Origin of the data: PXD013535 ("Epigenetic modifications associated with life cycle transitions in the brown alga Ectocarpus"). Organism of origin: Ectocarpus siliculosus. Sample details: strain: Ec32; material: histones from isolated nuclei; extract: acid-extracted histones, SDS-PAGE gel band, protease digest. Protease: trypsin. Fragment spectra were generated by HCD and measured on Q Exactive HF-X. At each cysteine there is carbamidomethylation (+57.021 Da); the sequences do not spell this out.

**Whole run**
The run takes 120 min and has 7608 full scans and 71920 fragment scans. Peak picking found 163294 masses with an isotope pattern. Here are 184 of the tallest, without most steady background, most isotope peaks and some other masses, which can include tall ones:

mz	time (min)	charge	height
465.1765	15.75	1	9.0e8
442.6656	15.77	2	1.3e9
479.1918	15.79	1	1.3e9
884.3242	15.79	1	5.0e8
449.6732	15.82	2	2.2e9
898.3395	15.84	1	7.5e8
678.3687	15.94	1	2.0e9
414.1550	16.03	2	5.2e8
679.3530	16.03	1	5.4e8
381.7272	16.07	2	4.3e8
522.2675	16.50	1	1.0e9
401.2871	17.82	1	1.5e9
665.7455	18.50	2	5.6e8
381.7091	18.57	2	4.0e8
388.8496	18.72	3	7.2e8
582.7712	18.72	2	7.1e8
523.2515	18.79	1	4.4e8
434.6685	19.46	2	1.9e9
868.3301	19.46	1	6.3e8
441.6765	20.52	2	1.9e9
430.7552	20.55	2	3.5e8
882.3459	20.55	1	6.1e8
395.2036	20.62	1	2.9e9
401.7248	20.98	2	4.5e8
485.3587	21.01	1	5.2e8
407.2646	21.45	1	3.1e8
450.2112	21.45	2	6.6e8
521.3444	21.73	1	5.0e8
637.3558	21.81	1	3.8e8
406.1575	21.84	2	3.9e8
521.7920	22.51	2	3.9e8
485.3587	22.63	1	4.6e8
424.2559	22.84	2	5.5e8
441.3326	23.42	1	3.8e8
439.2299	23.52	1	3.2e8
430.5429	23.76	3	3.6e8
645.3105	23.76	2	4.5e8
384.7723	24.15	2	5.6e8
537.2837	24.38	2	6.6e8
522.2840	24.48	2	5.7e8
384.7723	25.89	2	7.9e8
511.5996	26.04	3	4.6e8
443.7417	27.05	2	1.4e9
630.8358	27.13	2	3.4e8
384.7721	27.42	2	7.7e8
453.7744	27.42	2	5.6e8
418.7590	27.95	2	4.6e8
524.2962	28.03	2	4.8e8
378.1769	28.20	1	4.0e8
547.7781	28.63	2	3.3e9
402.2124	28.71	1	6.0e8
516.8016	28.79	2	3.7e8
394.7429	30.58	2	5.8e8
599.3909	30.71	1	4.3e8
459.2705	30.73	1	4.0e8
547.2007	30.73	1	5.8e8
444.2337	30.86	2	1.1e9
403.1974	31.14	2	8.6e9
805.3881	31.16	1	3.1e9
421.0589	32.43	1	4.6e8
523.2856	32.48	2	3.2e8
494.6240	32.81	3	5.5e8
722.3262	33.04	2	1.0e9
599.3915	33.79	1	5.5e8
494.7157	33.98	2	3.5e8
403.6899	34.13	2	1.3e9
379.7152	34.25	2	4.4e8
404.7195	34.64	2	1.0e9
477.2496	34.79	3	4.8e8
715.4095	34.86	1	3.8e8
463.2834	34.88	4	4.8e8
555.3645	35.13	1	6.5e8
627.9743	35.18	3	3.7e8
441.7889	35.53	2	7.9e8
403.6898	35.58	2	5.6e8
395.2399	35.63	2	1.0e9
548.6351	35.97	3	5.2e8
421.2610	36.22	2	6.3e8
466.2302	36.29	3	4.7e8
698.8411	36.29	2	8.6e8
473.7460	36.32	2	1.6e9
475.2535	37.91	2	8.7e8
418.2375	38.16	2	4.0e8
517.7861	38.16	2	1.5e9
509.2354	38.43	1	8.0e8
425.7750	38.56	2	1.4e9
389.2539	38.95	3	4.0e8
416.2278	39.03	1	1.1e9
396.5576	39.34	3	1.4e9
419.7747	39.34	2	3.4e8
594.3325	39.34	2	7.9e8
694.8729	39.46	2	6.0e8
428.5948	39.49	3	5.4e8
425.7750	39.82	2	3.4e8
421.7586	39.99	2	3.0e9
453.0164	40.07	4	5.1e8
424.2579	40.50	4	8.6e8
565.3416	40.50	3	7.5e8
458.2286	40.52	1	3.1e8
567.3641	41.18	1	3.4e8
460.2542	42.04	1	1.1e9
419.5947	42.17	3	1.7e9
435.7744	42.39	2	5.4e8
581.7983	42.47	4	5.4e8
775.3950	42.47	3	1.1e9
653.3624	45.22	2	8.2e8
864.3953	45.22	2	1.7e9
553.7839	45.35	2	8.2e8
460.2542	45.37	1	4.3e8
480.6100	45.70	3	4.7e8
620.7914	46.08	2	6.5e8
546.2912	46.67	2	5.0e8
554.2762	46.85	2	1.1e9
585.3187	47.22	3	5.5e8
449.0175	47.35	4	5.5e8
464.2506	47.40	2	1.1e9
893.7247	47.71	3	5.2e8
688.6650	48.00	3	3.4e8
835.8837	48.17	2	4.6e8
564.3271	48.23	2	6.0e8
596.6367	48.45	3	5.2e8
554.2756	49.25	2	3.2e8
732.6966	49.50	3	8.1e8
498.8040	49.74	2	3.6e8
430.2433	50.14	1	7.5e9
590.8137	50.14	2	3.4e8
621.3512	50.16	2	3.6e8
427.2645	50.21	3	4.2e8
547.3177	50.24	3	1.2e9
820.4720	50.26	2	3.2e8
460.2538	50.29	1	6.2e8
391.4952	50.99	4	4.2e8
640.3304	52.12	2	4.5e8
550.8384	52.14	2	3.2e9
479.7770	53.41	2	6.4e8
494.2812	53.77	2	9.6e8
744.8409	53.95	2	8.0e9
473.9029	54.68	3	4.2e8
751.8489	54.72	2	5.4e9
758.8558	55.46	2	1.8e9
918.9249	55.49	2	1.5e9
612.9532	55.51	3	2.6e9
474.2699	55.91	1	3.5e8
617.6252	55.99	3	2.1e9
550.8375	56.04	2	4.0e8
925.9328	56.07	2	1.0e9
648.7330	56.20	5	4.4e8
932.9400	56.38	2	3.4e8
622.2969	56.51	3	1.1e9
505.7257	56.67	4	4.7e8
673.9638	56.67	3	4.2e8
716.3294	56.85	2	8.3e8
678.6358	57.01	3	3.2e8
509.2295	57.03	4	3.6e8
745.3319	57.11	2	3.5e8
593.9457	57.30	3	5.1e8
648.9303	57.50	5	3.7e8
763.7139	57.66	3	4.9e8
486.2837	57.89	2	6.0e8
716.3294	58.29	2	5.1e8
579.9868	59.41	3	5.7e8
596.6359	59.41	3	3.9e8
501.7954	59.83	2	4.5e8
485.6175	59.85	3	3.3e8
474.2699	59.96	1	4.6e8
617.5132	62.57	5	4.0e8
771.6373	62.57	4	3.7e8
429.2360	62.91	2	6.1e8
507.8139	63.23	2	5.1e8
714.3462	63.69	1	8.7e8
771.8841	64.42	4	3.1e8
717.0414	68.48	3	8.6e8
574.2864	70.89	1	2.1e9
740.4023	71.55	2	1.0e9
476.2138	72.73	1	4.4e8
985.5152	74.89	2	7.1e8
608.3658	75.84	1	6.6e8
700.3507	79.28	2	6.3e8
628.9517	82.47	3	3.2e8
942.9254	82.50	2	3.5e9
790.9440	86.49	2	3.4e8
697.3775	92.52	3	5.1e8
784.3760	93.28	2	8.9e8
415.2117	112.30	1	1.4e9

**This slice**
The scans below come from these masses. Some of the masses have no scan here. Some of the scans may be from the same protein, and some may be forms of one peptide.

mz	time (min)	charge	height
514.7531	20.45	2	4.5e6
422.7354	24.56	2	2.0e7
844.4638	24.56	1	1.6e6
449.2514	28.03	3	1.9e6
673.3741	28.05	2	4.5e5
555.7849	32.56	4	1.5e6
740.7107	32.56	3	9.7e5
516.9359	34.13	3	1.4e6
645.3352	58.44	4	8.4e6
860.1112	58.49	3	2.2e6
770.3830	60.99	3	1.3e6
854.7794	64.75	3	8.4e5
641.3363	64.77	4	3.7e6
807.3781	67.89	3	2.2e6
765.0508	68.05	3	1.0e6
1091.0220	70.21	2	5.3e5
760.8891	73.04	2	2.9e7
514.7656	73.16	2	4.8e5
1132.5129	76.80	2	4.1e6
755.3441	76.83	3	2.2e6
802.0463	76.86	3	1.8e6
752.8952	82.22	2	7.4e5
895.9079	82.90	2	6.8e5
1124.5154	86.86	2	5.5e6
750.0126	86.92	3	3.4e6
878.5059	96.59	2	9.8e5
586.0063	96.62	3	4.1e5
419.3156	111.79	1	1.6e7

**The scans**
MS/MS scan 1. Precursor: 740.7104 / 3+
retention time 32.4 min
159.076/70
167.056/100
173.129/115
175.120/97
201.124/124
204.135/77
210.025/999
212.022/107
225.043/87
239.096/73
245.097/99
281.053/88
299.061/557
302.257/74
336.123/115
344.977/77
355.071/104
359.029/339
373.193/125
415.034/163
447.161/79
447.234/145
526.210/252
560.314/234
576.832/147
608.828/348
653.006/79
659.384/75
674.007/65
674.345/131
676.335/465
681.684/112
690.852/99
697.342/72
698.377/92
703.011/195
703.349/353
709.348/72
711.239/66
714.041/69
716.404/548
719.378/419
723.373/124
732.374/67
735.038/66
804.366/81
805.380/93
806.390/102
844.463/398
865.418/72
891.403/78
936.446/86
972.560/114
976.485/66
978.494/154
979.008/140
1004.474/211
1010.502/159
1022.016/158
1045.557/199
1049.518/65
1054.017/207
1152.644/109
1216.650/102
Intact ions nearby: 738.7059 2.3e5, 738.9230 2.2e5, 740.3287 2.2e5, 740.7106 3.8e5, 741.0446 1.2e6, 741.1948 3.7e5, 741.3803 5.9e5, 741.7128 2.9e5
Leading candidate: ISGGNDKQGFPM[Oxidation]KQGVLSANR
Confidence: 99%
Alternatives: none found
Protein: 40S ribosomal protein S6 (Esi_0861_0003, D7G827)
Fragment ions: 175.12 -> y_1 +R; 447.23 -> y_4 +SAN; 560.31 -> y_5 +L; 659.38 -> y_6 +V; 716.40 -> y_7 +G; 844.46 -> y_8 +Q; 972.56 -> y_9 +K; 1216.65 -> y_11 +PM[Oxidation]; 608.83 -> y_11²⁺; 1010.50 -> y_19²⁺; 674.01 -> y_19³⁺; 1054.02 -> y_20²⁺ +S; 201.12 -> b_2 +IS; 1004.47 -> b_10; 1152.64 -> y_11-CH4SO; 576.83 -> y_11-CH4SO²⁺; 173.13 -> a_2; 976.49 -> a_10; 719.38 -> parent-CH4SO³⁺; 735.04 -> parent-NH3³⁺; 373.19 -> PM[Oxidation]K internal; 674.35 -> y_19³⁺ isotope

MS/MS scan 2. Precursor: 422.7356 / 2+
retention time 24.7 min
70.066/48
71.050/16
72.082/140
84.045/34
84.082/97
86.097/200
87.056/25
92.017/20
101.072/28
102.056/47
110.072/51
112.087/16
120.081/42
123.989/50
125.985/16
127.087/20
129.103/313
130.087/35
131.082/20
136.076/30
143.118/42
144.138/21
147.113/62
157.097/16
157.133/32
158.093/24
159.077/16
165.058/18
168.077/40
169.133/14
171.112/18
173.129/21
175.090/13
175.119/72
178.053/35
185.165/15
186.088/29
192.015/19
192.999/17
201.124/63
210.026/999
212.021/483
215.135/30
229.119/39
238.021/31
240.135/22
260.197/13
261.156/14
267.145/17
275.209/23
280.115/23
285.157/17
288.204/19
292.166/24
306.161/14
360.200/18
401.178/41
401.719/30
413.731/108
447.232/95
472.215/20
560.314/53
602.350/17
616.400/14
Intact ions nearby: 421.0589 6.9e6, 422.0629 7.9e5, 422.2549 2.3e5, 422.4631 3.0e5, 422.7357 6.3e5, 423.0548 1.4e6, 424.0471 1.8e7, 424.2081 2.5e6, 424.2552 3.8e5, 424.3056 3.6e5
Relative to scan 1, this peptide measures about 1375.65 Da lighter. The peaks in common include scan 1's y_1, y_4 and y_5.
Leading candidate: QGVLSANR
Confidence: 95%
Alternatives: none found
Protein: 40S ribosomal protein S6 (Esi_0861_0003, D7G827)
Fragment ions: 175.12 -> y_1 +R; 360.20 -> y_3 +AN; 447.23 -> y_4 +S; 560.31 -> y_5 +L; 186.09 -> b_2 +QG; 285.16 -> b_3 +V; 168.08 -> b_2-H2O; 267.15 -> b_3-H2O; 101.07 -> a_1; 158.09 -> a_2; 413.73 -> parent-H2O²⁺; 72.08 -> imm(V); 84.05 -> imm(Q-NH3); 86.10 -> imm(L/I); 87.06 -> imm(N); 112.09 -> imm(R-NH3)

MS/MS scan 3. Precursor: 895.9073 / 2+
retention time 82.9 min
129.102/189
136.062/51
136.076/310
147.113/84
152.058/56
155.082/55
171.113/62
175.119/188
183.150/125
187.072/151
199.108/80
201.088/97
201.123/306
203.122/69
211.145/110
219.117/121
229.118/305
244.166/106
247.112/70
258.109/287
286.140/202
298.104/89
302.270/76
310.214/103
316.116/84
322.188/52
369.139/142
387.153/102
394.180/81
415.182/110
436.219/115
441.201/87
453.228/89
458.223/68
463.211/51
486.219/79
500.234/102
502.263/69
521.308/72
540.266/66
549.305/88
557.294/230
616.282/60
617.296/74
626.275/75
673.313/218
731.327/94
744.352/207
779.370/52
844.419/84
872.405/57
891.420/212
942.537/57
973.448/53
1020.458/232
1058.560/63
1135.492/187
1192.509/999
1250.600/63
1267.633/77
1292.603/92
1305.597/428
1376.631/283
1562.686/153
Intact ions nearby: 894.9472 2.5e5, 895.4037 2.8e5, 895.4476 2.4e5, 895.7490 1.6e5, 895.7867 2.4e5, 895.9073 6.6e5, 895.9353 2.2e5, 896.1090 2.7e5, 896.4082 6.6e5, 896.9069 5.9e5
Leading candidate: VEGEALGDEFAGYMFR
Confidence: 99%
Alternatives: none found
Protein: 40S ribosomal protein S6 (Esi_0861_0003, D7G827)
Fragment ions: 175.12 -> y_1 +R; 322.19 -> y_2 +F; 453.23 -> y_3 +M; 673.31 -> y_5 +GY; 744.35 -> y_6 +A; 891.42 -> y_7 +F; 1020.46 -> y_8 +E; 1135.49 -> y_9 +D; 1192.51 -> y_10 +G; 1305.60 -> y_11 +L; 1376.63 -> y_12 +A; 1562.69 -> y_14 +GE; 229.12 -> b_2 +VE; 286.14 -> b_3 +G; 415.18 -> b_4 +E; 486.22 -> b_5 +A; 201.12 -> a_2; 458.22 -> a_5; 171.11 -> LG internal; 187.07 -> EG internal; 201.09 -> EA internal; 258.11 -> GEA internal; 298.10 -> EGE-H2O internal; 316.12 -> EGE internal; 387.15 -> EGEA internal; 136.08 -> imm(Y)

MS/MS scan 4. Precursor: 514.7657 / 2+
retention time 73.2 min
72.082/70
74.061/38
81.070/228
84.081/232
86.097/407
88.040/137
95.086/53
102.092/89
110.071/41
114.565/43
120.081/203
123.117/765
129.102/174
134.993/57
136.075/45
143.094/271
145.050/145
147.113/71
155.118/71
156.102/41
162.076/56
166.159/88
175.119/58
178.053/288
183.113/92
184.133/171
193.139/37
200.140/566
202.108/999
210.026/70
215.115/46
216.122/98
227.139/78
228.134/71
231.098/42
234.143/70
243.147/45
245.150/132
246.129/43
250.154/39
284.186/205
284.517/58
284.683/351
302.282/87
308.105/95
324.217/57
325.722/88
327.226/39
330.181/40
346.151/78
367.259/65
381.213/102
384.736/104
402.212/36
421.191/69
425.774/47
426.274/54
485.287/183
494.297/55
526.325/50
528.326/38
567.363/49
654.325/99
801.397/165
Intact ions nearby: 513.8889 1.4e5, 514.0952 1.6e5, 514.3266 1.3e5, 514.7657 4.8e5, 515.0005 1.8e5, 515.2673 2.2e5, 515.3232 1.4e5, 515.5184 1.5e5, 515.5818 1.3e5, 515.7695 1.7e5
Leading candidate: NLFCIFSK
Confidence: 99%
Alternatives: none found
Protein: Glycerol-3-phosphate O-acyltransferase (GPAT, D7FWA5)
Fragment ions: 147.11 -> y_1 +K; 234.14 -> y_2 +S; 381.21 -> y_3 +F; 494.30 -> y_4 +I; 654.33 -> y_5 +C; 801.40 -> y_6 +F; 228.13 -> b_2 +NL; 129.10 -> y_1-H2O; 200.14 -> a_2; 421.19 -> LFC internal; 84.08 -> imm(K-NH3); 86.10 -> imm(L/I); 120.08 -> imm(F)

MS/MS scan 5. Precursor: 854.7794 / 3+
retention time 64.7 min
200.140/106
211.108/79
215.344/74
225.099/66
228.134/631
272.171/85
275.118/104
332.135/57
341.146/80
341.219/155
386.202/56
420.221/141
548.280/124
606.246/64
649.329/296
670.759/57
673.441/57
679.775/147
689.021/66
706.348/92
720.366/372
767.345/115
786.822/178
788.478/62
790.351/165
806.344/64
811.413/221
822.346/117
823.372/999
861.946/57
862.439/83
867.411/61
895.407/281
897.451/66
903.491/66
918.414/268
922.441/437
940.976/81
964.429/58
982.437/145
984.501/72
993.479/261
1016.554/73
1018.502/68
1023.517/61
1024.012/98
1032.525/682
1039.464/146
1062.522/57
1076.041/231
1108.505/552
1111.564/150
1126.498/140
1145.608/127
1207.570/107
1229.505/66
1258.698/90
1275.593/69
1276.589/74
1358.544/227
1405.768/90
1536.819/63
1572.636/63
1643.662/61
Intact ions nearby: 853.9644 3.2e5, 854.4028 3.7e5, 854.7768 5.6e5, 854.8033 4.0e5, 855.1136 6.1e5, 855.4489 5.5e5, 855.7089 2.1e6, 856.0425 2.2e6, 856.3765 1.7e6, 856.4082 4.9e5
Leading candidate: LNIASPGTGSQMFIEIDDEKKLR
Confidence: 99%
Alternatives: none found
Protein: 40S ribosomal protein S6 (Esi_0861_0003, D7G827)
Fragment ions: 673.44 -> y_5; 903.49 -> y_7 +DD; 1145.61 -> y_9 +EI; 1258.70 -> y_10 +I; 1405.77 -> y_11 +F; 1536.82 -> y_12 +M; 1032.53 -> y_18²⁺; 1076.04 -> y_19²⁺ +S; 1111.56 -> y_20²⁺ +A; 228.13 -> b_2 +LN; 341.22 -> b_3 +I; 1023.52 -> y_18-H2O²⁺; 1024.01 -> y_18-NH3²⁺; 211.11 -> b_2-NH3; 200.14 -> a_2; 386.20 -> NIAS internal

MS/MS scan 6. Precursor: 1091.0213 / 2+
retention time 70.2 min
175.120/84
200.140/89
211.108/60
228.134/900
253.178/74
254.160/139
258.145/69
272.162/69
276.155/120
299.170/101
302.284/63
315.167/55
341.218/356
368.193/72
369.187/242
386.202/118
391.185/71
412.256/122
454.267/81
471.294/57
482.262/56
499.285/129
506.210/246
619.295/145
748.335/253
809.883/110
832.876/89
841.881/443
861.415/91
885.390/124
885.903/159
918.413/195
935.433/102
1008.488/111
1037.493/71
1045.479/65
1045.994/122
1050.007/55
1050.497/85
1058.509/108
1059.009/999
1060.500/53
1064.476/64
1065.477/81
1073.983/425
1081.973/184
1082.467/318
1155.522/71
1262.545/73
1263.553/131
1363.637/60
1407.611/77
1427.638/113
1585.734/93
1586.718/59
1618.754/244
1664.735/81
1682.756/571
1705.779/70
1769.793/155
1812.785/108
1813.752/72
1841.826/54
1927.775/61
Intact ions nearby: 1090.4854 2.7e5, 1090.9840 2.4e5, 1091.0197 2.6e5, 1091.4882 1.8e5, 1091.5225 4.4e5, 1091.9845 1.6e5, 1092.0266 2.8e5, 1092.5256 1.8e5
Relative to scan 5, this peptide measures about 381.29 Da lighter. The peaks in common include that scan's b_2 and b_3. Shifted by that mass, divided by the ion's charge: that scan's y_12 to 1155.52 (y_9 here), y_18²⁺ to 841.88 (y_15²⁺ here), y_19²⁺ to 885.39 (y_16²⁺ here).
Leading candidate: LNIASPGTGSQM[Oxidation]FIEIDDEK
Confidence: 99%
Alternatives: none found
Protein: 40S ribosomal protein S6 (Esi_0861_0003, D7G827)
Fragment ions: 276.16 -> y_2 +EK; 391.19 -> y_3 +D; 506.21 -> y_4 +D; 619.30 -> y_5 +I; 748.34 -> y_6 +E; 861.42 -> y_7 +I; 1008.49 -> y_8 +F; 1155.52 -> y_9 +M[Oxidation]; 1427.64 -> y_12 +GSQ; 1682.76 -> y_15 +PGT; 841.88 -> y_15²⁺; 1769.79 -> y_16 +S; 885.39 -> y_16²⁺; 228.13 -> b_2 +LN; 341.22 -> b_3 +I; 412.26 -> b_4 +A; 499.29 -> b_5 +S; 258.15 -> y_2-H2O; 1363.64 -> y_12-CH4SO; 1618.75 -> y_15-CH4SO; 1664.74 -> y_15-H2O; 809.88 -> y_15-CH4SO²⁺; 832.88 -> y_15-H2O²⁺; 211.11 -> b_2-NH3; 482.26 -> b_5-NH3; 200.14 -> a_2; 471.29 -> a_5; 272.16 -> IAS internal; 299.17 -> NIA internal; 386.20 -> NIAS internal

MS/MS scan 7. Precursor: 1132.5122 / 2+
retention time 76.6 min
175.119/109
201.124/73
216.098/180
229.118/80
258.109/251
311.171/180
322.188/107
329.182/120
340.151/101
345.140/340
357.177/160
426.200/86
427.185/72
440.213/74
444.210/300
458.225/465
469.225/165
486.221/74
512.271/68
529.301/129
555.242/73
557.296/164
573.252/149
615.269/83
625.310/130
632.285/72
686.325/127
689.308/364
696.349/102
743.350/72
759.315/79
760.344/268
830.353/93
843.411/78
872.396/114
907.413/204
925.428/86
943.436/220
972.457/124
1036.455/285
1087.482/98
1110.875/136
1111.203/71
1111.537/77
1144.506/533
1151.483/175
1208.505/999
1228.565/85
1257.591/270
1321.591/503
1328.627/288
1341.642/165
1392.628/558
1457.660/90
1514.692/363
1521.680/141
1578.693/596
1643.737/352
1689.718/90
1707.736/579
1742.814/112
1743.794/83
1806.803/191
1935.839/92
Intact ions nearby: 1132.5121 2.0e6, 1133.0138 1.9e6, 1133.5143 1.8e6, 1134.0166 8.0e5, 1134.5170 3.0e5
Leading candidate: ISQEVEGEALGDEFAGYM[Oxidation]FR
Confidence: 99%
Alternatives: none found
Protein: 40S ribosomal protein S6 (Esi_0861_0003, D7G827)
Fragment ions: 175.12 -> y_1 +R; 322.19 -> y_2 +F; 469.23 -> y_3 +M[Oxidation]; 632.29 -> y_4 +Y; 689.31 -> y_5 +G; 760.34 -> y_6 +A; 907.41 -> y_7 +F; 1036.46 -> y_8 +E; 1151.48 -> y_9 +D; 1208.51 -> y_10 +G; 1321.59 -> y_11 +L; 1392.63 -> y_12 +A; 1521.68 -> y_13 +E; 1578.69 -> y_14 +G; 1707.74 -> y_15 +E; 1806.80 -> y_16 +V; 1935.84 -> y_17 +E; 201.12 -> b_2 +IS; 329.18 -> b_3 +Q; 458.23 -> b_4 +E; 557.30 -> b_5 +V; 743.35 -> b_7 +EG; 872.40 -> b_8 +E; 943.44 -> b_9 +A; 1228.57 -> b_12 +LGD; 625.31 -> y_5-CH4SO; 696.35 -> y_6-CH4SO; 843.41 -> y_7-CH4SO; 972.46 -> y_8-CH4SO; 1087.48 -> y_9-CH4SO; 1144.51 -> y_10-CH4SO; 1257.59 -> y_11-CH4SO; 1328.63 -> y_12-CH4SO; 1514.69 -> y_14-CH4SO; 1643.74 -> y_15-CH4SO; 1689.72 -> y_15-H2O; 1742.81 -> y_16-CH4SO; 311.17 -> b_3-H2O; 440.21 -> b_4-H2O; 925.43 -> b_9-H2O; 529.30 -> a_5; 216.10 -> SQ internal; 229.12 -> EV internal; 258.11 -> QE internal; 345.14 -> SQE internal; 357.18 -> QEV internal; 444.21 -> SQEV internal; 486.22 -> QEVE internal

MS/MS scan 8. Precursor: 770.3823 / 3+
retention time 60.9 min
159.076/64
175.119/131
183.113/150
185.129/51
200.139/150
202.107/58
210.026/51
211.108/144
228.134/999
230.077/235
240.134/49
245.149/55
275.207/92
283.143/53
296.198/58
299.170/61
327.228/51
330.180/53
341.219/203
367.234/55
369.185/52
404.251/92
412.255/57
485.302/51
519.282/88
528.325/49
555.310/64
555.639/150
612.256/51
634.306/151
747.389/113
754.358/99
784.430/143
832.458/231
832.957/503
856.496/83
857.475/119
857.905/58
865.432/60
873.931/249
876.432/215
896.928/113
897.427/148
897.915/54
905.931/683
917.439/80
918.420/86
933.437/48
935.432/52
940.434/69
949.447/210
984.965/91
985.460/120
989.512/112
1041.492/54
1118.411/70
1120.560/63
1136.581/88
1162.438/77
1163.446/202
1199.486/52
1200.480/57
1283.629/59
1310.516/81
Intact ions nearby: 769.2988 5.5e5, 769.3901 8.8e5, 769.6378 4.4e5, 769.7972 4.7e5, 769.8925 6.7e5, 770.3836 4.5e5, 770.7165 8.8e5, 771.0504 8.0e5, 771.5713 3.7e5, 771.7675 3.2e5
Compared with scan 6, the neutral mass is about 128.10 Da heavier. Recurring here: scan 6's b_2, b_3 and b_4. Moved by the same mass: that scan's y_2 to 404.25 (y_3 here), y_3 to 519.28 (y_4 here), y_4 to 634.31 (y_5 here), y_5 to 747.39 (y_6 here), y_6 to 876.43 (y_7 here).
Leading candidate: LNIASPGTGSQM[Oxidation]FIEIDDEKK
Confidence: 99%
Alternatives: none found
Protein: 40S ribosomal protein S6 (Esi_0861_0003, D7G827)
Fragment ions: 275.21 -> y_2 +KK; 404.25 -> y_3 +E; 519.28 -> y_4 +D; 634.31 -> y_5 +D; 747.39 -> y_6 +I; 876.43 -> y_7 +E; 989.51 -> y_8 +I; 1136.58 -> y_9 +F; 1283.63 -> y_10 +M[Oxidation]; 905.93 -> y_16²⁺; 949.45 -> y_17²⁺ +S; 984.97 -> y_18²⁺ +A; 228.13 -> b_2 +LN; 341.22 -> b_3 +I; 412.26 -> b_4 +A; 873.93 -> y_16-CH4SO²⁺; 896.93 -> y_16-H2O²⁺; 940.43 -> y_17-H2O²⁺; 211.11 -> b_2-NH3; 200.14 -> a_2; 159.08 -> AS internal; 185.13 -> IA internal; 299.17 -> NIA internal; 897.43 -> y_16-H2O²⁺ isotope; 985.46 -> y_18²⁺ isotope

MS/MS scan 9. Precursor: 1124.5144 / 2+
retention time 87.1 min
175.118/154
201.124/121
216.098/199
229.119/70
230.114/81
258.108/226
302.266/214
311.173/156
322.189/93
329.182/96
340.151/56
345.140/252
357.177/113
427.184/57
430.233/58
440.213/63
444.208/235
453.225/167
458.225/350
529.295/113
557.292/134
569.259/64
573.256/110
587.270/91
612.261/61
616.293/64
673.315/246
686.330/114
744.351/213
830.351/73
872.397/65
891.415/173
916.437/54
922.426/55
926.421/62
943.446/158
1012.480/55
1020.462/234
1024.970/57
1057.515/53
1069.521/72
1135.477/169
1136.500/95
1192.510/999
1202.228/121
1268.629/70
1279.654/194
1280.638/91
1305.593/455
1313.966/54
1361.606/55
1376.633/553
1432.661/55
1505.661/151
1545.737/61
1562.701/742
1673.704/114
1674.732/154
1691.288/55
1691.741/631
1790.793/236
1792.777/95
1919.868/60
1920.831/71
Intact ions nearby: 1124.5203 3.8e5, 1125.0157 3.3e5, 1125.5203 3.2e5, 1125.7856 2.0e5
Compared with scan 7, the neutral mass is about 16.00 Da lighter. The peaks in common include scan 7's b_2, b_3, b_4, b_5, b_8, b_9, y_1 and y_2. Shifted by that mass: that scan's y_3 to 453.23, y_4 to 616.29, y_5 to 673.32, y_6 to 744.35, y_7 to 891.42.
Leading candidate: ISQEVEGEALGDEFAGYMFR
Confidence: 99%
Alternatives: none found
Protein: 40S ribosomal protein S6 (Esi_0861_0003, D7G827)
Fragment ions: 175.12 -> y_1 +R; 322.19 -> y_2 +F; 453.23 -> y_3 +M; 616.29 -> y_4 +Y; 673.32 -> y_5 +G; 744.35 -> y_6 +A; 891.42 -> y_7 +F; 1020.46 -> y_8 +E; 1135.48 -> y_9 +D; 1192.51 -> y_10 +G; 1305.59 -> y_11 +L; 1376.63 -> y_12 +A; 1505.66 -> y_13 +E; 1562.70 -> y_14 +G; 1691.74 -> y_15 +E; 1790.79 -> y_16 +V; 1919.87 -> y_17 +E; 201.12 -> b_2 +IS; 329.18 -> b_3 +Q; 458.23 -> b_4 +E; 557.29 -> b_5 +V; 686.33 -> b_6 +E; 872.40 -> b_8 +GE; 943.45 -> b_9 +A; 1673.70 -> y_15-H2O; 1674.73 -> y_15-NH3; 311.17 -> b_3-H2O; 440.21 -> b_4-H2O; 926.42 -> b_9-NH3; 430.23 -> a_4; 529.30 -> a_5; 216.10 -> SQ internal; 229.12 -> EV internal; 230.11 -> QE-CO internal; 258.11 -> QE internal; 345.14 -> SQE internal; 357.18 -> QEV internal; 444.21 -> SQEV internal

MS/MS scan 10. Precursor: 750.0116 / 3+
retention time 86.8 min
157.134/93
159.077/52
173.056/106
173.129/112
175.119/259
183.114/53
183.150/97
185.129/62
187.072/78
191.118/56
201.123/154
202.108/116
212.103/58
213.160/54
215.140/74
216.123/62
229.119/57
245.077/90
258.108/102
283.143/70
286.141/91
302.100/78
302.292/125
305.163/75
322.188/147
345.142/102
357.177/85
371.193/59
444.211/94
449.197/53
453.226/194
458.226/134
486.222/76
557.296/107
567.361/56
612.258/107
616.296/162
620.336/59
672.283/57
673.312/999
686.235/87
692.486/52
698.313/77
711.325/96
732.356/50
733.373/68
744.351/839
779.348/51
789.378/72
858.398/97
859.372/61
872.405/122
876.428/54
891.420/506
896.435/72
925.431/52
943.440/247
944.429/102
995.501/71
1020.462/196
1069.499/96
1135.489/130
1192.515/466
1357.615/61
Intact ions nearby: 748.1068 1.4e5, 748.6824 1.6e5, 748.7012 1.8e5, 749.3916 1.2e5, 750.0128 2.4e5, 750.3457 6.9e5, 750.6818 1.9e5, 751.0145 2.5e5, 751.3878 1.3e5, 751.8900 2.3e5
The same neutral mass as scan 9, at another charge and at about the same time. Shared peaks include that scan's y_3, y_4, y_5, y_6, y_7, y_8, y_9 and y_10.
Leading candidate: ISQEVEGEALGDEFAGYMFR
Confidence: 99%
Alternatives: none found
Protein: 40S ribosomal protein S6 (Esi_0861_0003, D7G827)
Fragment ions: 175.12 -> y_1 +R; 322.19 -> y_2 +F; 453.23 -> y_3 +M; 616.30 -> y_4 +Y; 673.31 -> y_5 +G; 744.35 -> y_6 +A; 891.42 -> y_7 +F; 1020.46 -> y_8 +E; 1135.49 -> y_9 +D; 1192.52 -> y_10 +G; 201.12 -> b_2 +IS; 458.23 -> b_4 +QE; 557.30 -> b_5 +V; 872.41 -> b_8 +EGE; 943.44 -> b_9 +A; 1357.62 -> b_13; 305.16 -> y_2-NH3; 183.11 -> b_2-H2O; 925.43 -> b_9-H2O; 173.13 -> a_2; 157.13 -> AL-CO internal; 159.08 -> EG-CO internal; 173.06 -> GD internal; 185.13 -> AL internal; 187.07 -> EG internal; 229.12 -> EV internal; 245.08 -> DE internal; 258.11 -> QE internal; 286.14 -> VEG internal; 302.10 -> GDE internal; 345.14 -> SQE internal; 357.18 -> QEV internal; 371.19 -> GEAL internal; 444.21 -> SQEV internal; 486.22 -> QEVE internal

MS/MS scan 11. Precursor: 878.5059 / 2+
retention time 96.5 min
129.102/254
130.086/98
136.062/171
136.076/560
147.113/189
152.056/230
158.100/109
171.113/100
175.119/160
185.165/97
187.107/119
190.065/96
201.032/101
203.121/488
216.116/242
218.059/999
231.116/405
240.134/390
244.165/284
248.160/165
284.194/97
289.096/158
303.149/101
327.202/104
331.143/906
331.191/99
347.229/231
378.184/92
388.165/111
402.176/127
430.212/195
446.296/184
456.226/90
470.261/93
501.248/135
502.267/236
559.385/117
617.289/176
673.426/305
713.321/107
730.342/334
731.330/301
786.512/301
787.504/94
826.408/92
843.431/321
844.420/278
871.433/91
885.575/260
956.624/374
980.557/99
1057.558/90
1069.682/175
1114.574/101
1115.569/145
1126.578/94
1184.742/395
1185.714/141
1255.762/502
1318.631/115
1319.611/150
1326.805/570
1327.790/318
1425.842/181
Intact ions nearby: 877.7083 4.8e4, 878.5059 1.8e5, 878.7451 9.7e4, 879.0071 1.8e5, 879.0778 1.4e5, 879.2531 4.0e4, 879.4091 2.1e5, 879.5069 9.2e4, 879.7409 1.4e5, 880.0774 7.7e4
Leading candidate: GCIVAADLAVLNLVVTK
Confidence: 99%
Alternatives: none found
Protein: 40S ribosomal protein S6 (Esi_0861_0003, D7G827)
Fragment ions: 147.11 -> y_1 +K; 248.16 -> y_2 +T; 347.23 -> y_3 +V; 446.30 -> y_4 +V; 559.39 -> y_5 +L; 673.43 -> y_6 +N; 786.51 -> y_7 +L; 885.58 -> y_8 +V; 956.62 -> y_9 +A; 1184.74 -> y_11 +DL; 1255.76 -> y_12 +A; 1326.81 -> y_13 +A; 218.06 -> b_2 +GC; 331.14 -> b_3 +I; 430.21 -> b_4 +V; 501.25 -> b_5 +A; 871.43 -> b_9; 129.10 -> y_1-H2O; 130.09 -> y_1-NH3; 190.07 -> a_2; 303.15 -> a_3; 171.11 -> VA internal; 327.20 -> VLN internal

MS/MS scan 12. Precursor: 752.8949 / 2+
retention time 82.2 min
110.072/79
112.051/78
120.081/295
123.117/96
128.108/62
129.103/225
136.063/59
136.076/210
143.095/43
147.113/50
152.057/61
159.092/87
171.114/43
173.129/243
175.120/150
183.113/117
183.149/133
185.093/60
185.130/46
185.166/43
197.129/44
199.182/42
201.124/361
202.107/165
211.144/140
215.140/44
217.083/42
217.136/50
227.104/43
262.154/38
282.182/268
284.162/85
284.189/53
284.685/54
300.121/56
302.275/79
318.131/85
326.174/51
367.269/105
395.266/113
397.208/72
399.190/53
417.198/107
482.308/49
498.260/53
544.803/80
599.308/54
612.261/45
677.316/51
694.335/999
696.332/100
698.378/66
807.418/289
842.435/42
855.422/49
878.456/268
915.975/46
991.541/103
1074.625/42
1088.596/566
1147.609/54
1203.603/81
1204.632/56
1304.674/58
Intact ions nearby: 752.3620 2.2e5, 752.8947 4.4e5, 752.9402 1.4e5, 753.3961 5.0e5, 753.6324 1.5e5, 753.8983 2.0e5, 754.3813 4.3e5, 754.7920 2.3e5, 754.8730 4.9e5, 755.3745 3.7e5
Leading candidate: VTTDPLAIPFSMGR
Confidence: 99%
Alternatives: none found
Protein: Glycerol-3-phosphate O-acyltransferase (GPAT, D7FWA5)
Fragment ions: 175.12 -> y_1 +R; 694.34 -> y_6; 807.42 -> y_7 +I; 878.46 -> y_8 +A; 991.54 -> y_9 +L; 1088.60 -> y_10 +P; 544.80 -> y_10²⁺; 1304.67 -> y_12 +TD; 201.12 -> b_2 +VT; 417.20 -> b_4 +TD; 698.38 -> b_7 +PLA; 677.32 -> y_6-NH3; 183.11 -> b_2-H2O; 284.16 -> b_3-H2O; 399.19 -> b_4-H2O; 173.13 -> a_2; 183.15 -> PL-CO internal; 185.13 -> LA internal; 211.14 -> PL internal; 217.08 -> TD internal; 282.18 -> PLA internal; 300.12 -> TTD-H2O internal; 318.13 -> TTD internal; 326.17 -> DPL internal; 395.27 -> PLAI internal; 397.21 -> DPLA internal; 120.08 -> imm(F)

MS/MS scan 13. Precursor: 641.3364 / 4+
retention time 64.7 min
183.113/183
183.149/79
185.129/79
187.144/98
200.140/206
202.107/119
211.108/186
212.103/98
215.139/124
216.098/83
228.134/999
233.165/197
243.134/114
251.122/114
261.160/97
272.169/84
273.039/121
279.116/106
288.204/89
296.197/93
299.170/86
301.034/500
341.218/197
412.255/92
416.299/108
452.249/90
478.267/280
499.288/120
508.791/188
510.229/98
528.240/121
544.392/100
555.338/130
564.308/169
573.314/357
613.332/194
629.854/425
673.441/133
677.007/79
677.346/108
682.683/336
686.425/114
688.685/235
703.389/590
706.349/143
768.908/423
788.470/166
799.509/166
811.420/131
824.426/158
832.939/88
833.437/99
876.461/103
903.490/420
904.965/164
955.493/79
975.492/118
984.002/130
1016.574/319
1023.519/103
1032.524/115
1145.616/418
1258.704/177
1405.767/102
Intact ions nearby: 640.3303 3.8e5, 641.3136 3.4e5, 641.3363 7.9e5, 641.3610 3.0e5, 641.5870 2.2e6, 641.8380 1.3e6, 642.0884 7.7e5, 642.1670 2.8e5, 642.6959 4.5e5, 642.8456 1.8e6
Same neutral mass as scan 5, at another charge and at about the same time. The peaks in common include that scan's b_2, b_3, y_5, y_7, y_9, y_10, y_11 and y_18²⁺.
Leading candidate: LNIASPGTGSQMFIEIDDEKKLR
Confidence: 99%
Alternatives: none found
Protein: 40S ribosomal protein S6 (Esi_0861_0003, D7G827)
Fragment ions: 288.20 -> y_2 +LR; 416.30 -> y_3 +K; 544.39 -> y_4 +K; 673.44 -> y_5 +E; 788.47 -> y_6 +D; 903.49 -> y_7 +D; 452.25 -> y_7²⁺; 1016.57 -> y_8 +I; 508.79 -> y_8²⁺; 1145.62 -> y_9 +E; 573.31 -> y_9²⁺; 1258.70 -> y_10 +I; 629.85 -> y_10²⁺; 1405.77 -> y_11 +F; 703.39 -> y_11²⁺; 768.91 -> y_12²⁺ +M; 832.94 -> y_13²⁺ +Q; 876.46 -> y_14²⁺ +S; 904.97 -> y_15²⁺ +G; 955.49 -> y_16²⁺ +T; 984.00 -> y_17²⁺ +G; 1032.52 -> y_18²⁺ +P; 688.69 -> y_18³⁺; 228.13 -> b_2 +LN; 341.22 -> b_3 +I; 412.26 -> b_4 +A; 499.29 -> b_5 +S; 564.31 -> y_9-H2O²⁺; 824.43 -> y_13-NH3²⁺; 975.49 -> y_17-NH3²⁺; 1023.52 -> y_18-H2O²⁺; 211.11 -> b_2-NH3; 200.14 -> a_2; 185.13 -> IA internal; 215.14 -> IE-CO internal; 216.10 -> SQ internal; 233.17 -> FI-CO internal; 243.13 -> IE internal; 251.12 -> MF-CO internal; 261.16 -> FI internal; 279.12 -> MF internal; 299.17 -> NIA internal; 528.24 -> PGTGSQ internal; 833.44 -> y_13²⁺ isotope

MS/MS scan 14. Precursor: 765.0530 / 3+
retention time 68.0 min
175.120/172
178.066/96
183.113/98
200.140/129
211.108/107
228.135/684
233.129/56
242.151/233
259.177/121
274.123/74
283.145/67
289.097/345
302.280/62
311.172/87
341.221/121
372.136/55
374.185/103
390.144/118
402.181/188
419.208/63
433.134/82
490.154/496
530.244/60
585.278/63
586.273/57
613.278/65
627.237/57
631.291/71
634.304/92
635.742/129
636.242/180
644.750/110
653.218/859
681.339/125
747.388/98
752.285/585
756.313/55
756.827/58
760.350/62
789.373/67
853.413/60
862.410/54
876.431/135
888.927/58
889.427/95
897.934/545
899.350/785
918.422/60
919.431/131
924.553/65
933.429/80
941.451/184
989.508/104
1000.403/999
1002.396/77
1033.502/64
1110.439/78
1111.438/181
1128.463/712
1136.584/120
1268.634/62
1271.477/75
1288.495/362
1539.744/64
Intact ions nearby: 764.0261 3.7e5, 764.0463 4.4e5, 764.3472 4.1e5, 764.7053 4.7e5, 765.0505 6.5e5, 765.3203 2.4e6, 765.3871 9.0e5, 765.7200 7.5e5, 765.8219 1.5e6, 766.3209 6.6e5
Relative to scan 8, the neutral mass is about 15.99 Da lighter. Recurring here: scan 8's b_2, b_3, y_5, y_6, y_7, y_8 and y_9. Moved by the same mass, divided by the ion's charge: that scan's y_16²⁺ to 897.93, y_17²⁺ to 941.45.
Leading candidate: LNIASPGTGSQMFIEIDDEKK
Confidence: 99%
Alternatives: none found
Protein: 40S ribosomal protein S6 (Esi_0861_0003, D7G827)
Fragment ions: 634.30 -> y_5; 747.39 -> y_6 +I; 876.43 -> y_7 +E; 989.51 -> y_8 +I; 1136.58 -> y_9 +F; 1539.74 -> y_13; 897.93 -> y_16²⁺ +PGT; 941.45 -> y_17²⁺ +S; 1033.50 -> y_19²⁺ +IA; 228.14 -> b_2 +LN; 341.22 -> b_3 +I; 888.93 -> y_16-H2O²⁺; 889.43 -> y_16-NH3²⁺; 211.11 -> b_2-NH3; 200.14 -> a_2

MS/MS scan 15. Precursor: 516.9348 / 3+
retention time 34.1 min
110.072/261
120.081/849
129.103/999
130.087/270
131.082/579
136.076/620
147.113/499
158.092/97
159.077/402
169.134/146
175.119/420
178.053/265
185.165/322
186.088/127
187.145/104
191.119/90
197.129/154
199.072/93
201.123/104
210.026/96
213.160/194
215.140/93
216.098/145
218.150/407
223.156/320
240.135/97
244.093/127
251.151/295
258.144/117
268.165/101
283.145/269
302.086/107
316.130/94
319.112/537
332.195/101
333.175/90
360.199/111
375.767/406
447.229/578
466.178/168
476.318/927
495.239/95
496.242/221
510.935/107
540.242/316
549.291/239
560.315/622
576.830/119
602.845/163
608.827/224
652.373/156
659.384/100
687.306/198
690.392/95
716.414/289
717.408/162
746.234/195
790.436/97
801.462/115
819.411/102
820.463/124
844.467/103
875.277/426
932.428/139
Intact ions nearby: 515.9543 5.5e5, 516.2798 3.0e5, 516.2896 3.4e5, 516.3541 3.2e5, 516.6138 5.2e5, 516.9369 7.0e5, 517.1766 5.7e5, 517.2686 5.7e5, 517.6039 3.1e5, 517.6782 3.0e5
Relative to scan 1, this peptide measures about 671.33 Da lighter. Recurring here: scan 1's y_1, y_4, y_5, y_6, y_8 and y_11²⁺.
Leading candidate: QGFPM[Oxidation]KQGVLSANR
Confidence: 95%
Alternatives: none found
Protein: 40S ribosomal protein S6 (Esi_0861_0003, D7G827)
Fragment ions: 175.12 -> y_1 +R; 360.20 -> y_3 +AN; 447.23 -> y_4 +S; 560.32 -> y_5 +L; 659.38 -> y_6 +V; 844.47 -> y_8 +QG; 608.83 -> y_11²⁺ +PM[Oxidation]K; 186.09 -> b_2 +QG; 576.83 -> y_11-CH4SO²⁺; 316.13 -> b_3-NH3; 158.09 -> a_2; 510.94 -> parent-H2O³⁺; 120.08 -> imm(F)

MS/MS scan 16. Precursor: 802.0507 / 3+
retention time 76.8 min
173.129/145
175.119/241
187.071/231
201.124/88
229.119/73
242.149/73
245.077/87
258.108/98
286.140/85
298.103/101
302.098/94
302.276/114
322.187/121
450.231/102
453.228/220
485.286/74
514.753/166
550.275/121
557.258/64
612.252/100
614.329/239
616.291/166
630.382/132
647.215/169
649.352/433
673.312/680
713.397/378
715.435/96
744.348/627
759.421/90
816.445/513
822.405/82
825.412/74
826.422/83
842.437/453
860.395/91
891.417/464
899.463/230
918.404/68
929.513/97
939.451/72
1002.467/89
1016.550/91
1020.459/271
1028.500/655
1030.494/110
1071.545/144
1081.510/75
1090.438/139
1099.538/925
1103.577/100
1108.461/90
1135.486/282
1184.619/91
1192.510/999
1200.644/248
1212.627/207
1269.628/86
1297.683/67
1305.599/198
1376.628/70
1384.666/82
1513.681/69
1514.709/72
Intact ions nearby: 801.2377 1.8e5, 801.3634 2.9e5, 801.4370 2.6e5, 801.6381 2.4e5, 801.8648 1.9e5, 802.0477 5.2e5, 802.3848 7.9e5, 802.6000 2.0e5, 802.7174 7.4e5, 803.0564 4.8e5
Against scan 9, this peptide measures about 156.12 Da heavier. Recurring here: scan 9's y_5, y_6, y_7, y_8, y_9, y_10, y_11 and y_12. Moved by the same mass: that scan's b_3 to 485.29 (b_4 here), b_4 to 614.33 (b_5 here), b_5 to 713.40 (b_6 here), b_6 to 842.44 (b_7 here), b_8 to 1028.50 (b_9 here).
Leading candidate: RISQEVEGEALGDEFAGYMFR
Confidence: 90%
Alternatives: none found
Protein: 40S ribosomal protein S6 (Esi_0861_0003, D7G827)
Fragment ions: 175.12 -> y_1 +R; 322.19 -> y_2 +F; 453.23 -> y_3 +M; 616.29 -> y_4 +Y; 673.31 -> y_5 +G; 744.35 -> y_6 +A; 891.42 -> y_7 +F; 1020.46 -> y_8 +E; 1135.49 -> y_9 +D; 1192.51 -> y_10 +G; 1305.60 -> y_11 +L; 1376.63 -> y_12 +A; 485.29 -> b_4; 614.33 -> b_5 +E; 713.40 -> b_6 +V; 842.44 -> b_7 +E; 899.46 -> b_8 +G; 450.23 -> b_8²⁺; 1028.50 -> b_9 +E; 514.75 -> b_9²⁺; 1099.54 -> b_10 +A; 550.28 -> b_10²⁺; 1212.63 -> b_11 +L; 1384.67 -> b_13 +GD; 825.41 -> b_7-NH3; 1071.55 -> a_10; 1184.62 -> a_11; 173.13 -> IS-CO internal; 187.07 -> EG internal; 201.12 -> IS internal; 229.12 -> EV internal; 242.15 -> ALG internal; 245.08 -> DE internal; 258.11 -> QE internal; 286.14 -> VEG internal; 302.10 -> GDE internal

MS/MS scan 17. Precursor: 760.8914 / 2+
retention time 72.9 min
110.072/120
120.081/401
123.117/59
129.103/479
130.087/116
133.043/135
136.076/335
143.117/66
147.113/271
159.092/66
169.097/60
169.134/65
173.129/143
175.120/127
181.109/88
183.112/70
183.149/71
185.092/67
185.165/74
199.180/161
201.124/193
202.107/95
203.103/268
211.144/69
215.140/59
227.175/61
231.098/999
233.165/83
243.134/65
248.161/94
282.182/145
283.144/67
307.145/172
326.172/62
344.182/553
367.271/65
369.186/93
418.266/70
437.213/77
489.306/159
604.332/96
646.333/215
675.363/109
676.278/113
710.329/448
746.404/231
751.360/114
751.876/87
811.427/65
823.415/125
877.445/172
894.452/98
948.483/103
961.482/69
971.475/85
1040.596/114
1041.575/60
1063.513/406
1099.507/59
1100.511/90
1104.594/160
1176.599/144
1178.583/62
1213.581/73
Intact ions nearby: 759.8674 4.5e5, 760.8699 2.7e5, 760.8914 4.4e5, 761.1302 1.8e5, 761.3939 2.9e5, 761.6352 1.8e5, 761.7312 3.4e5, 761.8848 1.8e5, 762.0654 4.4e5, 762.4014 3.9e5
Compared with scan 12, this peptide measures about 15.99 Da heavier. Recurring here: that scan's b_2 and y_1. Moved by the same mass: that scan's y_6 to 710.33, y_7 to 823.42, y_8 to 894.45, y_10 to 1104.59.
Leading candidate: VTTDPLAIPFSM[Oxidation]GR
Confidence: 90%
Alternatives: none found
Protein: Glycerol-3-phosphate O-acyltransferase (GPAT, D7FWA5)
Fragment ions: 175.12 -> y_1 +R; 710.33 -> y_6; 823.42 -> y_7 +I; 894.45 -> y_8 +A; 1104.59 -> y_10 +PL; 201.12 -> b_2 +VT; 646.33 -> y_6-CH4SO; 1040.60 -> y_10-CH4SO; 183.11 -> b_2-H2O; 173.13 -> a_2; 120.08 -> imm(F)

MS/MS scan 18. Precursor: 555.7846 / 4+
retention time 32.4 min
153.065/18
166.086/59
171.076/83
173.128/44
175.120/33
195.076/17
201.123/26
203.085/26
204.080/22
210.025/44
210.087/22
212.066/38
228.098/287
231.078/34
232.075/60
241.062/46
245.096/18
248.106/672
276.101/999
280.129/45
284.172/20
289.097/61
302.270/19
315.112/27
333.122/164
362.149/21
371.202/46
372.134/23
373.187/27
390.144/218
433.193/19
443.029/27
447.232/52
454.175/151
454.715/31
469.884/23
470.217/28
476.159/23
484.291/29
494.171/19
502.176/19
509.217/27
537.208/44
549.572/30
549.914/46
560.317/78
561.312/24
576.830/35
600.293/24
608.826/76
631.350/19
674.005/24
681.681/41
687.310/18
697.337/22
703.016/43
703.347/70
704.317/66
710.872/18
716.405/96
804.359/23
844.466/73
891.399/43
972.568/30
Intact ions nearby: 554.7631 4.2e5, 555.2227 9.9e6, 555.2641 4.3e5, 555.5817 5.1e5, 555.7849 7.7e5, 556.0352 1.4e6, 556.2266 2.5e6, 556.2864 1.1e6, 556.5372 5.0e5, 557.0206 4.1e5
Same neutral mass as scan 1, in a different charge state and at about the same time. The peaks in common include scan 1's y_1, y_4, y_5, y_7, y_8, y_9, y_11²⁺ and y_19³⁺.
Leading candidate: ISGGNDKQGFPM[Oxidation]KQGVLSANR
Confidence: 90%
Alternatives: none found
Protein: 40S ribosomal protein S6 (Esi_0861_0003, D7G827)
Fragment ions: 175.12 -> y_1 +R; 447.23 -> y_4 +SAN; 560.32 -> y_5 +L; 716.41 -> y_7 +GV; 844.47 -> y_8 +Q; 972.57 -> y_9 +K; 608.83 -> y_11²⁺ +PM[Oxidation]; 710.87 -> y_13²⁺ +GF; 674.01 -> y_19³⁺; 703.02 -> y_20³⁺ +S; 201.12 -> b_2 +IS; 576.83 -> y_11-CH4SO²⁺; 173.13 -> a_2; 703.35 -> y_20³⁺ isotope

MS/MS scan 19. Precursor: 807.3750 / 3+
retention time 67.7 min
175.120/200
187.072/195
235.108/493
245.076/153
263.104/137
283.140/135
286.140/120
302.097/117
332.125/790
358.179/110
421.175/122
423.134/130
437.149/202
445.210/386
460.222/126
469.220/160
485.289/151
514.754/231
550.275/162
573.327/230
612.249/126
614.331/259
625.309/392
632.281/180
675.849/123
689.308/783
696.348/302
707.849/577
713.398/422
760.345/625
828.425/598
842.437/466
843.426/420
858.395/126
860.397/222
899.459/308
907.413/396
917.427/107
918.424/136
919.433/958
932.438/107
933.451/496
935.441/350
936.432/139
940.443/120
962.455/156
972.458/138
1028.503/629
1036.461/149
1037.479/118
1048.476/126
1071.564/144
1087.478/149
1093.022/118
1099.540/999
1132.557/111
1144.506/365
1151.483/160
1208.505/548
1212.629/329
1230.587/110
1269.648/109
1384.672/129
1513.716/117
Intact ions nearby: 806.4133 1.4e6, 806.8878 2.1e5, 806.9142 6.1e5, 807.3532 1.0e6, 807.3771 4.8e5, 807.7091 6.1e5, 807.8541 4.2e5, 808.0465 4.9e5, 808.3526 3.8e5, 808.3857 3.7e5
Compared with scan 16, the neutral mass is about 15.97 Da heavier. Recurring here: that scan's b_8, b_9, b_9²⁺, b_10, b_10²⁺, b_11, b_13 and y_1. Shifted by that mass: scan 16's y_9 to 1151.48, y_10 to 1208.51.
Leading candidate: RISQEVEGEALGDEFAGYM[Oxidation]FR
Confidence: 99%
Alternatives: none found
Protein: 40S ribosomal protein S6 (Esi_0861_0003, D7G827)
Fragment ions: 175.12 -> y_1 +R; 469.22 -> y_3 +M[Oxidation]F; 632.28 -> y_4 +Y; 689.31 -> y_5 +G; 760.35 -> y_6 +A; 907.41 -> y_7 +F; 1036.46 -> y_8 +E; 1151.48 -> y_9 +D; 1208.51 -> y_10 +G; 485.29 -> b_4; 614.33 -> b_5 +E; 713.40 -> b_6 +V; 842.44 -> b_7 +E; 899.46 -> b_8 +G; 1028.50 -> b_9 +E; 514.75 -> b_9²⁺; 1099.54 -> b_10 +A; 550.28 -> b_10²⁺; 1212.63 -> b_11 +L; 1269.65 -> b_12 +G; 1384.67 -> b_13 +D; 1513.72 -> b_14 +E; 625.31 -> y_5-CH4SO; 696.35 -> y_6-CH4SO; 972.46 -> y_8-CH4SO; 1144.51 -> y_10-CH4SO; 187.07 -> EG internal; 245.08 -> DE internal; 286.14 -> VEG internal; 302.10 -> GDE internal

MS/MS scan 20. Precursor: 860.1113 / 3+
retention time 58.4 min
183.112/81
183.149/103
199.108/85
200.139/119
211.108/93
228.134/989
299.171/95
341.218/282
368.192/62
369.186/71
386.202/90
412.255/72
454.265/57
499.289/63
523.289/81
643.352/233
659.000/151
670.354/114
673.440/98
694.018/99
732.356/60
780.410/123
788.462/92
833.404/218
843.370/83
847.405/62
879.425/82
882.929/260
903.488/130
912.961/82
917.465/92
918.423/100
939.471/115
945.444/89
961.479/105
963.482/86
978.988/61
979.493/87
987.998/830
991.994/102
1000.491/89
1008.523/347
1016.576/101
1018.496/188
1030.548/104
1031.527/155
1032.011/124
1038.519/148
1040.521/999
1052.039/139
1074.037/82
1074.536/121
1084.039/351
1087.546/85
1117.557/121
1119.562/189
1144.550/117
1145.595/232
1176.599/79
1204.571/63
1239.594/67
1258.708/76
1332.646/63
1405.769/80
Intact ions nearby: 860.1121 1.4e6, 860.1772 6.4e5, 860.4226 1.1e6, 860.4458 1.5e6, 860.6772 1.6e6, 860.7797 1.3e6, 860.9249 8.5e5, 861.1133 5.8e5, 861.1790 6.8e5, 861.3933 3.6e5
Relative to scan 13, this peptide measures about 16.00 Da heavier. Shared peaks include that scan's b_4, b_5, y_5, y_6, y_7, y_8, y_10 and y_11. Moved by the same mass, divided by the ion's charge: that scan's y_15²⁺ to 912.96, y_16²⁺ to 963.48, y_17²⁺ to 991.99, y_18²⁺ to 1040.52.
Leading candidate: LNIASPGTGSQM[Oxidation]FIEIDDEKKLR
Confidence: 99%
Alternatives: none found
Protein: 40S ribosomal protein S6 (Esi_0861_0003, D7G827)
Fragment ions: 673.44 -> y_5; 788.46 -> y_6 +D; 903.49 -> y_7 +D; 1016.58 -> y_8 +I; 1258.71 -> y_10 +IE; 1405.77 -> y_11 +F; 912.96 -> y_15²⁺; 963.48 -> y_16²⁺ +T; 991.99 -> y_17²⁺ +G; 1040.52 -> y_18²⁺ +P; 1084.04 -> y_19²⁺ +S; 1119.56 -> y_20²⁺ +A; 228.13 -> b_2 +LN; 341.22 -> b_3 +I; 412.26 -> b_4 +A; 499.29 -> b_5 +S; 1008.52 -> y_18-CH4SO²⁺; 1032.01 -> y_18-NH3²⁺; 1052.04 -> y_19-CH4SO²⁺; 211.11 -> b_2-NH3; 200.14 -> a_2; 299.17 -> NIA internal; 386.20 -> NIAS internal

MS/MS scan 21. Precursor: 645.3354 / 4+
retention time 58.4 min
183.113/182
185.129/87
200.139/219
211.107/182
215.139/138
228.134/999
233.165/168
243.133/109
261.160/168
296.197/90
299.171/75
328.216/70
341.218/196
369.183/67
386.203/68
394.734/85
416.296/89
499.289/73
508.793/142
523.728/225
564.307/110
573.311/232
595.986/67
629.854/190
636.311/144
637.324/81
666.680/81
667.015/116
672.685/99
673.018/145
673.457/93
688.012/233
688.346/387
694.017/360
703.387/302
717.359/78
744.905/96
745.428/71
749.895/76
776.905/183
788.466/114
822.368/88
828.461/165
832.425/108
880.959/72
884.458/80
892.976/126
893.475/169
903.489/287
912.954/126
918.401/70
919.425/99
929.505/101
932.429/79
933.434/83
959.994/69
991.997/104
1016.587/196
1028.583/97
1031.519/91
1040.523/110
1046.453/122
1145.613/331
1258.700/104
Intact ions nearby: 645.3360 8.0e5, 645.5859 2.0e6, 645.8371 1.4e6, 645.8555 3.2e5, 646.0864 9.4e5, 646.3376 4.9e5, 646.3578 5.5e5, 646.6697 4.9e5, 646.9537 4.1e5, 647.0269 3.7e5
Same neutral mass as scan 20, in a different charge state and at about the same time. Recurring here: that scan's b_3, b_5, y_6, y_7, y_10, y_15²⁺, y_17²⁺ and y_18²⁺.
Leading candidate: LNIASPGTGSQM[Oxidation]FIEIDDEKKLR
Confidence: 99%
Alternatives: none found
Protein: 40S ribosomal protein S6 (Esi_0861_0003, D7G827)
Fragment ions: 416.30 -> y_3 +KLR; 788.47 -> y_6 +DEK; 394.73 -> y_6²⁺; 903.49 -> y_7 +D; 508.79 -> y_8²⁺ +I; 1145.61 -> y_9 +E; 573.31 -> y_9²⁺; 1258.70 -> y_10 +I; 629.85 -> y_10²⁺; 703.39 -> y_11²⁺ +F; 776.91 -> y_12²⁺ +M[Oxidation]; 884.46 -> y_14²⁺ +SQ; 912.95 -> y_15²⁺ +G; 992.00 -> y_17²⁺ +GT; 1040.52 -> y_18²⁺ +P; 694.02 -> y_18³⁺; 228.13 -> b_2 +LN; 341.22 -> b_3 +I; 499.29 -> b_5 +AS; 328.22 -> y_5-H2O²⁺; 564.31 -> y_9-H2O²⁺; 744.91 -> y_12-CH4SO²⁺; 832.43 -> y_13-NH3²⁺; 880.96 -> y_15-CH4SO²⁺; 959.99 -> y_17-CH4SO²⁺; 1031.52 -> y_18-H2O²⁺; 211.11 -> b_2-NH3; 200.14 -> a_2; 185.13 -> IA internal; 215.14 -> IE-CO internal; 233.17 -> FI-CO internal; 243.13 -> IE internal; 261.16 -> FI internal; 299.17 -> NIA internal; 386.20 -> NIAS internal

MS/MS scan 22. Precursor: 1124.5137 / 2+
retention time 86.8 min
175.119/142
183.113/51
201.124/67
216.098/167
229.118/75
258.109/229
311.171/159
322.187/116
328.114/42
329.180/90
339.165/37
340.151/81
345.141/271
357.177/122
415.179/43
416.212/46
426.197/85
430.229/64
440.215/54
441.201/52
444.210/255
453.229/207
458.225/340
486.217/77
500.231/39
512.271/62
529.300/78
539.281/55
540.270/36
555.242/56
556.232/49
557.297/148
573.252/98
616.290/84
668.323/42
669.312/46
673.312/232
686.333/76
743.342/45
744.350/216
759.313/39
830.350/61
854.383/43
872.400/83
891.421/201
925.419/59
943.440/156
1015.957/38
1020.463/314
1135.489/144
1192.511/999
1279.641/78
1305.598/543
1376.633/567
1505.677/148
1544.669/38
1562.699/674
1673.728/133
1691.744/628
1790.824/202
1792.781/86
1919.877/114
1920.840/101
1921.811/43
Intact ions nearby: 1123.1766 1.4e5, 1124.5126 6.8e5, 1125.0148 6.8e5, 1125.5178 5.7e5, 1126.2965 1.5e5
Same neutral mass as scan 10, in a different charge state and at about the same time. Recurring here: scan 10's y_3, y_4, y_5, y_6, y_7, y_8, y_9 and y_10.
Leading candidate: ISQEVEGEALGDEFAGYMFR
Confidence: 99%
Alternatives: none found
Protein: 40S ribosomal protein S6 (Esi_0861_0003, D7G827)
Fragment ions: 175.12 -> y_1 +R; 322.19 -> y_2 +F; 453.23 -> y_3 +M; 616.29 -> y_4 +Y; 673.31 -> y_5 +G; 744.35 -> y_6 +A; 891.42 -> y_7 +F; 1020.46 -> y_8 +E; 1135.49 -> y_9 +D; 1192.51 -> y_10 +G; 1305.60 -> y_11 +L; 1376.63 -> y_12 +A; 1505.68 -> y_13 +E; 1562.70 -> y_14 +G; 1691.74 -> y_15 +E; 1790.82 -> y_16 +V; 201.12 -> b_2 +IS; 329.18 -> b_3 +Q; 458.23 -> b_4 +E; 557.30 -> b_5 +V; 686.33 -> b_6 +E; 872.40 -> b_8 +GE; 943.44 -> b_9 +A; 1673.73 -> y_15-H2O; 183.11 -> b_2-H2O; 311.17 -> b_3-H2O; 440.22 -> b_4-H2O; 441.20 -> b_4-NH3; 539.28 -> b_5-H2O; 540.27 -> b_5-NH3; 668.32 -> b_6-H2O; 669.31 -> b_6-NH3; 854.38 -> b_8-H2O; 925.42 -> b_9-H2O; 430.23 -> a_4; 529.30 -> a_5; 216.10 -> SQ internal; 229.12 -> EV internal; 258.11 -> QE internal; 339.17 -> QEV-H2O internal; 345.14 -> SQE internal; 357.18 -> QEV internal; 444.21 -> SQEV internal; 486.22 -> QEVE internal

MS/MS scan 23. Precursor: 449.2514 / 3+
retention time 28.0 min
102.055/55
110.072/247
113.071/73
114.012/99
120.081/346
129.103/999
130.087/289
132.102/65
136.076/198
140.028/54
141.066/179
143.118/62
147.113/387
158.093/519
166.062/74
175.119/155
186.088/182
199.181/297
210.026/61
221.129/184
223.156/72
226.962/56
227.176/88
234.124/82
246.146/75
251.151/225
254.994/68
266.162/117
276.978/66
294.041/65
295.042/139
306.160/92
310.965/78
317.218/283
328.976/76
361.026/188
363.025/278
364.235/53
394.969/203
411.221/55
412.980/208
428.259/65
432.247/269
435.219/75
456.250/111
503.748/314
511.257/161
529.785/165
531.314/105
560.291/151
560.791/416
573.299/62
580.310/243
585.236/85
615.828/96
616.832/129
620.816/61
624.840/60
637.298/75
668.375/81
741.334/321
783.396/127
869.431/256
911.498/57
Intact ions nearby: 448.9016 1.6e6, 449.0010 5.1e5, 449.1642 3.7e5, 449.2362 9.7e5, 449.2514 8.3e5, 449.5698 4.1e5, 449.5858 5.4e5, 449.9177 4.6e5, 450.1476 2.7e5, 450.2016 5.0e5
Leading candidate: LLLHKGVSCYR
Confidence: 99%
Alternatives: none found
Protein: 40S ribosomal protein S6 (Esi_0861_0003, D7G827)
Fragment ions: 175.12 -> y_1 +R; 741.33 -> y_6; 869.43 -> y_7 +K; 435.22 -> y_7²⁺; 503.75 -> y_8²⁺ +H; 560.29 -> y_9²⁺ +L; 616.83 -> y_10²⁺ +L; 227.18 -> b_2 +LL; 158.09 -> y_1-NH3; 199.18 -> a_2; 364.24 -> LLH internal; 110.07 -> imm(H); 136.08 -> imm(Y)

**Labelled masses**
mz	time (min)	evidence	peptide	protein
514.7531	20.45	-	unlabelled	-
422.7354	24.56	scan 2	QGVLSANR	40S ribosomal protein S6 (D7G827)
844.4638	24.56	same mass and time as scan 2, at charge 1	QGVLSANR	40S ribosomal protein S6 (D7G827)
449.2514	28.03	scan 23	LLLHKGVSCYR	40S ribosomal protein S6 (D7G827)
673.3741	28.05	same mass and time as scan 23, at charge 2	LLLHKGVSCYR	40S ribosomal protein S6 (D7G827)
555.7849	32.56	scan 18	ISGGNDKQGFPM[Oxidation]KQGVLSANR	40S ribosomal protein S6 (D7G827)
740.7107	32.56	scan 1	ISGGNDKQGFPM[Oxidation]KQGVLSANR	40S ribosomal protein S6 (D7G827)
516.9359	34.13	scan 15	QGFPM[Oxidation]KQGVLSANR	40S ribosomal protein S6 (D7G827)
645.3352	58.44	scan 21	LNIASPGTGSQM[Oxidation]FIEIDDEKKLR	40S ribosomal protein S6 (D7G827)
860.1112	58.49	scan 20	LNIASPGTGSQM[Oxidation]FIEIDDEKKLR	40S ribosomal protein S6 (D7G827)
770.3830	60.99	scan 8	LNIASPGTGSQM[Oxidation]FIEIDDEKK	40S ribosomal protein S6 (D7G827)
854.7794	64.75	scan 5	LNIASPGTGSQMFIEIDDEKKLR	40S ribosomal protein S6 (D7G827)
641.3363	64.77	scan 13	LNIASPGTGSQMFIEIDDEKKLR	40S ribosomal protein S6 (D7G827)
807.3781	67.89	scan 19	RISQEVEGEALGDEFAGYM[Oxidation]FR	40S ribosomal protein S6 (D7G827)
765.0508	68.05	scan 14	LNIASPGTGSQMFIEIDDEKK	40S ribosomal protein S6 (D7G827)
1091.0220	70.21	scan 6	LNIASPGTGSQM[Oxidation]FIEIDDEK	40S ribosomal protein S6 (D7G827)
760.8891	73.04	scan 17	VTTDPLAIPFSM[Oxidation]GR	GPAT
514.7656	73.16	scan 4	NLFCIFSK	GPAT
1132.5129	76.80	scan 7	ISQEVEGEALGDEFAGYM[Oxidation]FR	40S ribosomal protein S6 (D7G827)
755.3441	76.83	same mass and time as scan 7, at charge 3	ISQEVEGEALGDEFAGYM[Oxidation]FR	40S ribosomal protein S6 (D7G827)
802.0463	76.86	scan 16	RISQEVEGEALGDEFAGYMFR	40S ribosomal protein S6 (D7G827)
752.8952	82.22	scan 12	VTTDPLAIPFSMGR	GPAT
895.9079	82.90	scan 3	VEGEALGDEFAGYMFR	40S ribosomal protein S6 (D7G827)
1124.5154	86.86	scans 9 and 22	ISQEVEGEALGDEFAGYMFR	40S ribosomal protein S6 (D7G827)
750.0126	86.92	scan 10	ISQEVEGEALGDEFAGYMFR	40S ribosomal protein S6 (D7G827)
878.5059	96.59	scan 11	GCIVAADLAVLNLVVTK	40S ribosomal protein S6 (D7G827)
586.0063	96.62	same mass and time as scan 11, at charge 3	GCIVAADLAVLNLVVTK	40S ribosomal protein S6 (D7G827)
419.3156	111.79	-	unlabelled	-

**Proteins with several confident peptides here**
- Scans 1, 2, 3, 5, 6, 7, 8, 9, 10, 11, 13, 14, 15, 16, 18, 19, 20, 21, 22 and 23: 11 peptides of 40S ribosomal protein S6 (Esi_0861_0003, D7G827). These scans cover residues 3-25, 31-72, 75-85 and 99-115 of its 242 residues.
- Scans 4, 12 and 17: 2 peptides of Glycerol-3-phosphate O-acyltransferase (GPAT, D7FWA5). These scans cover residues 106-127 of its 216 residues.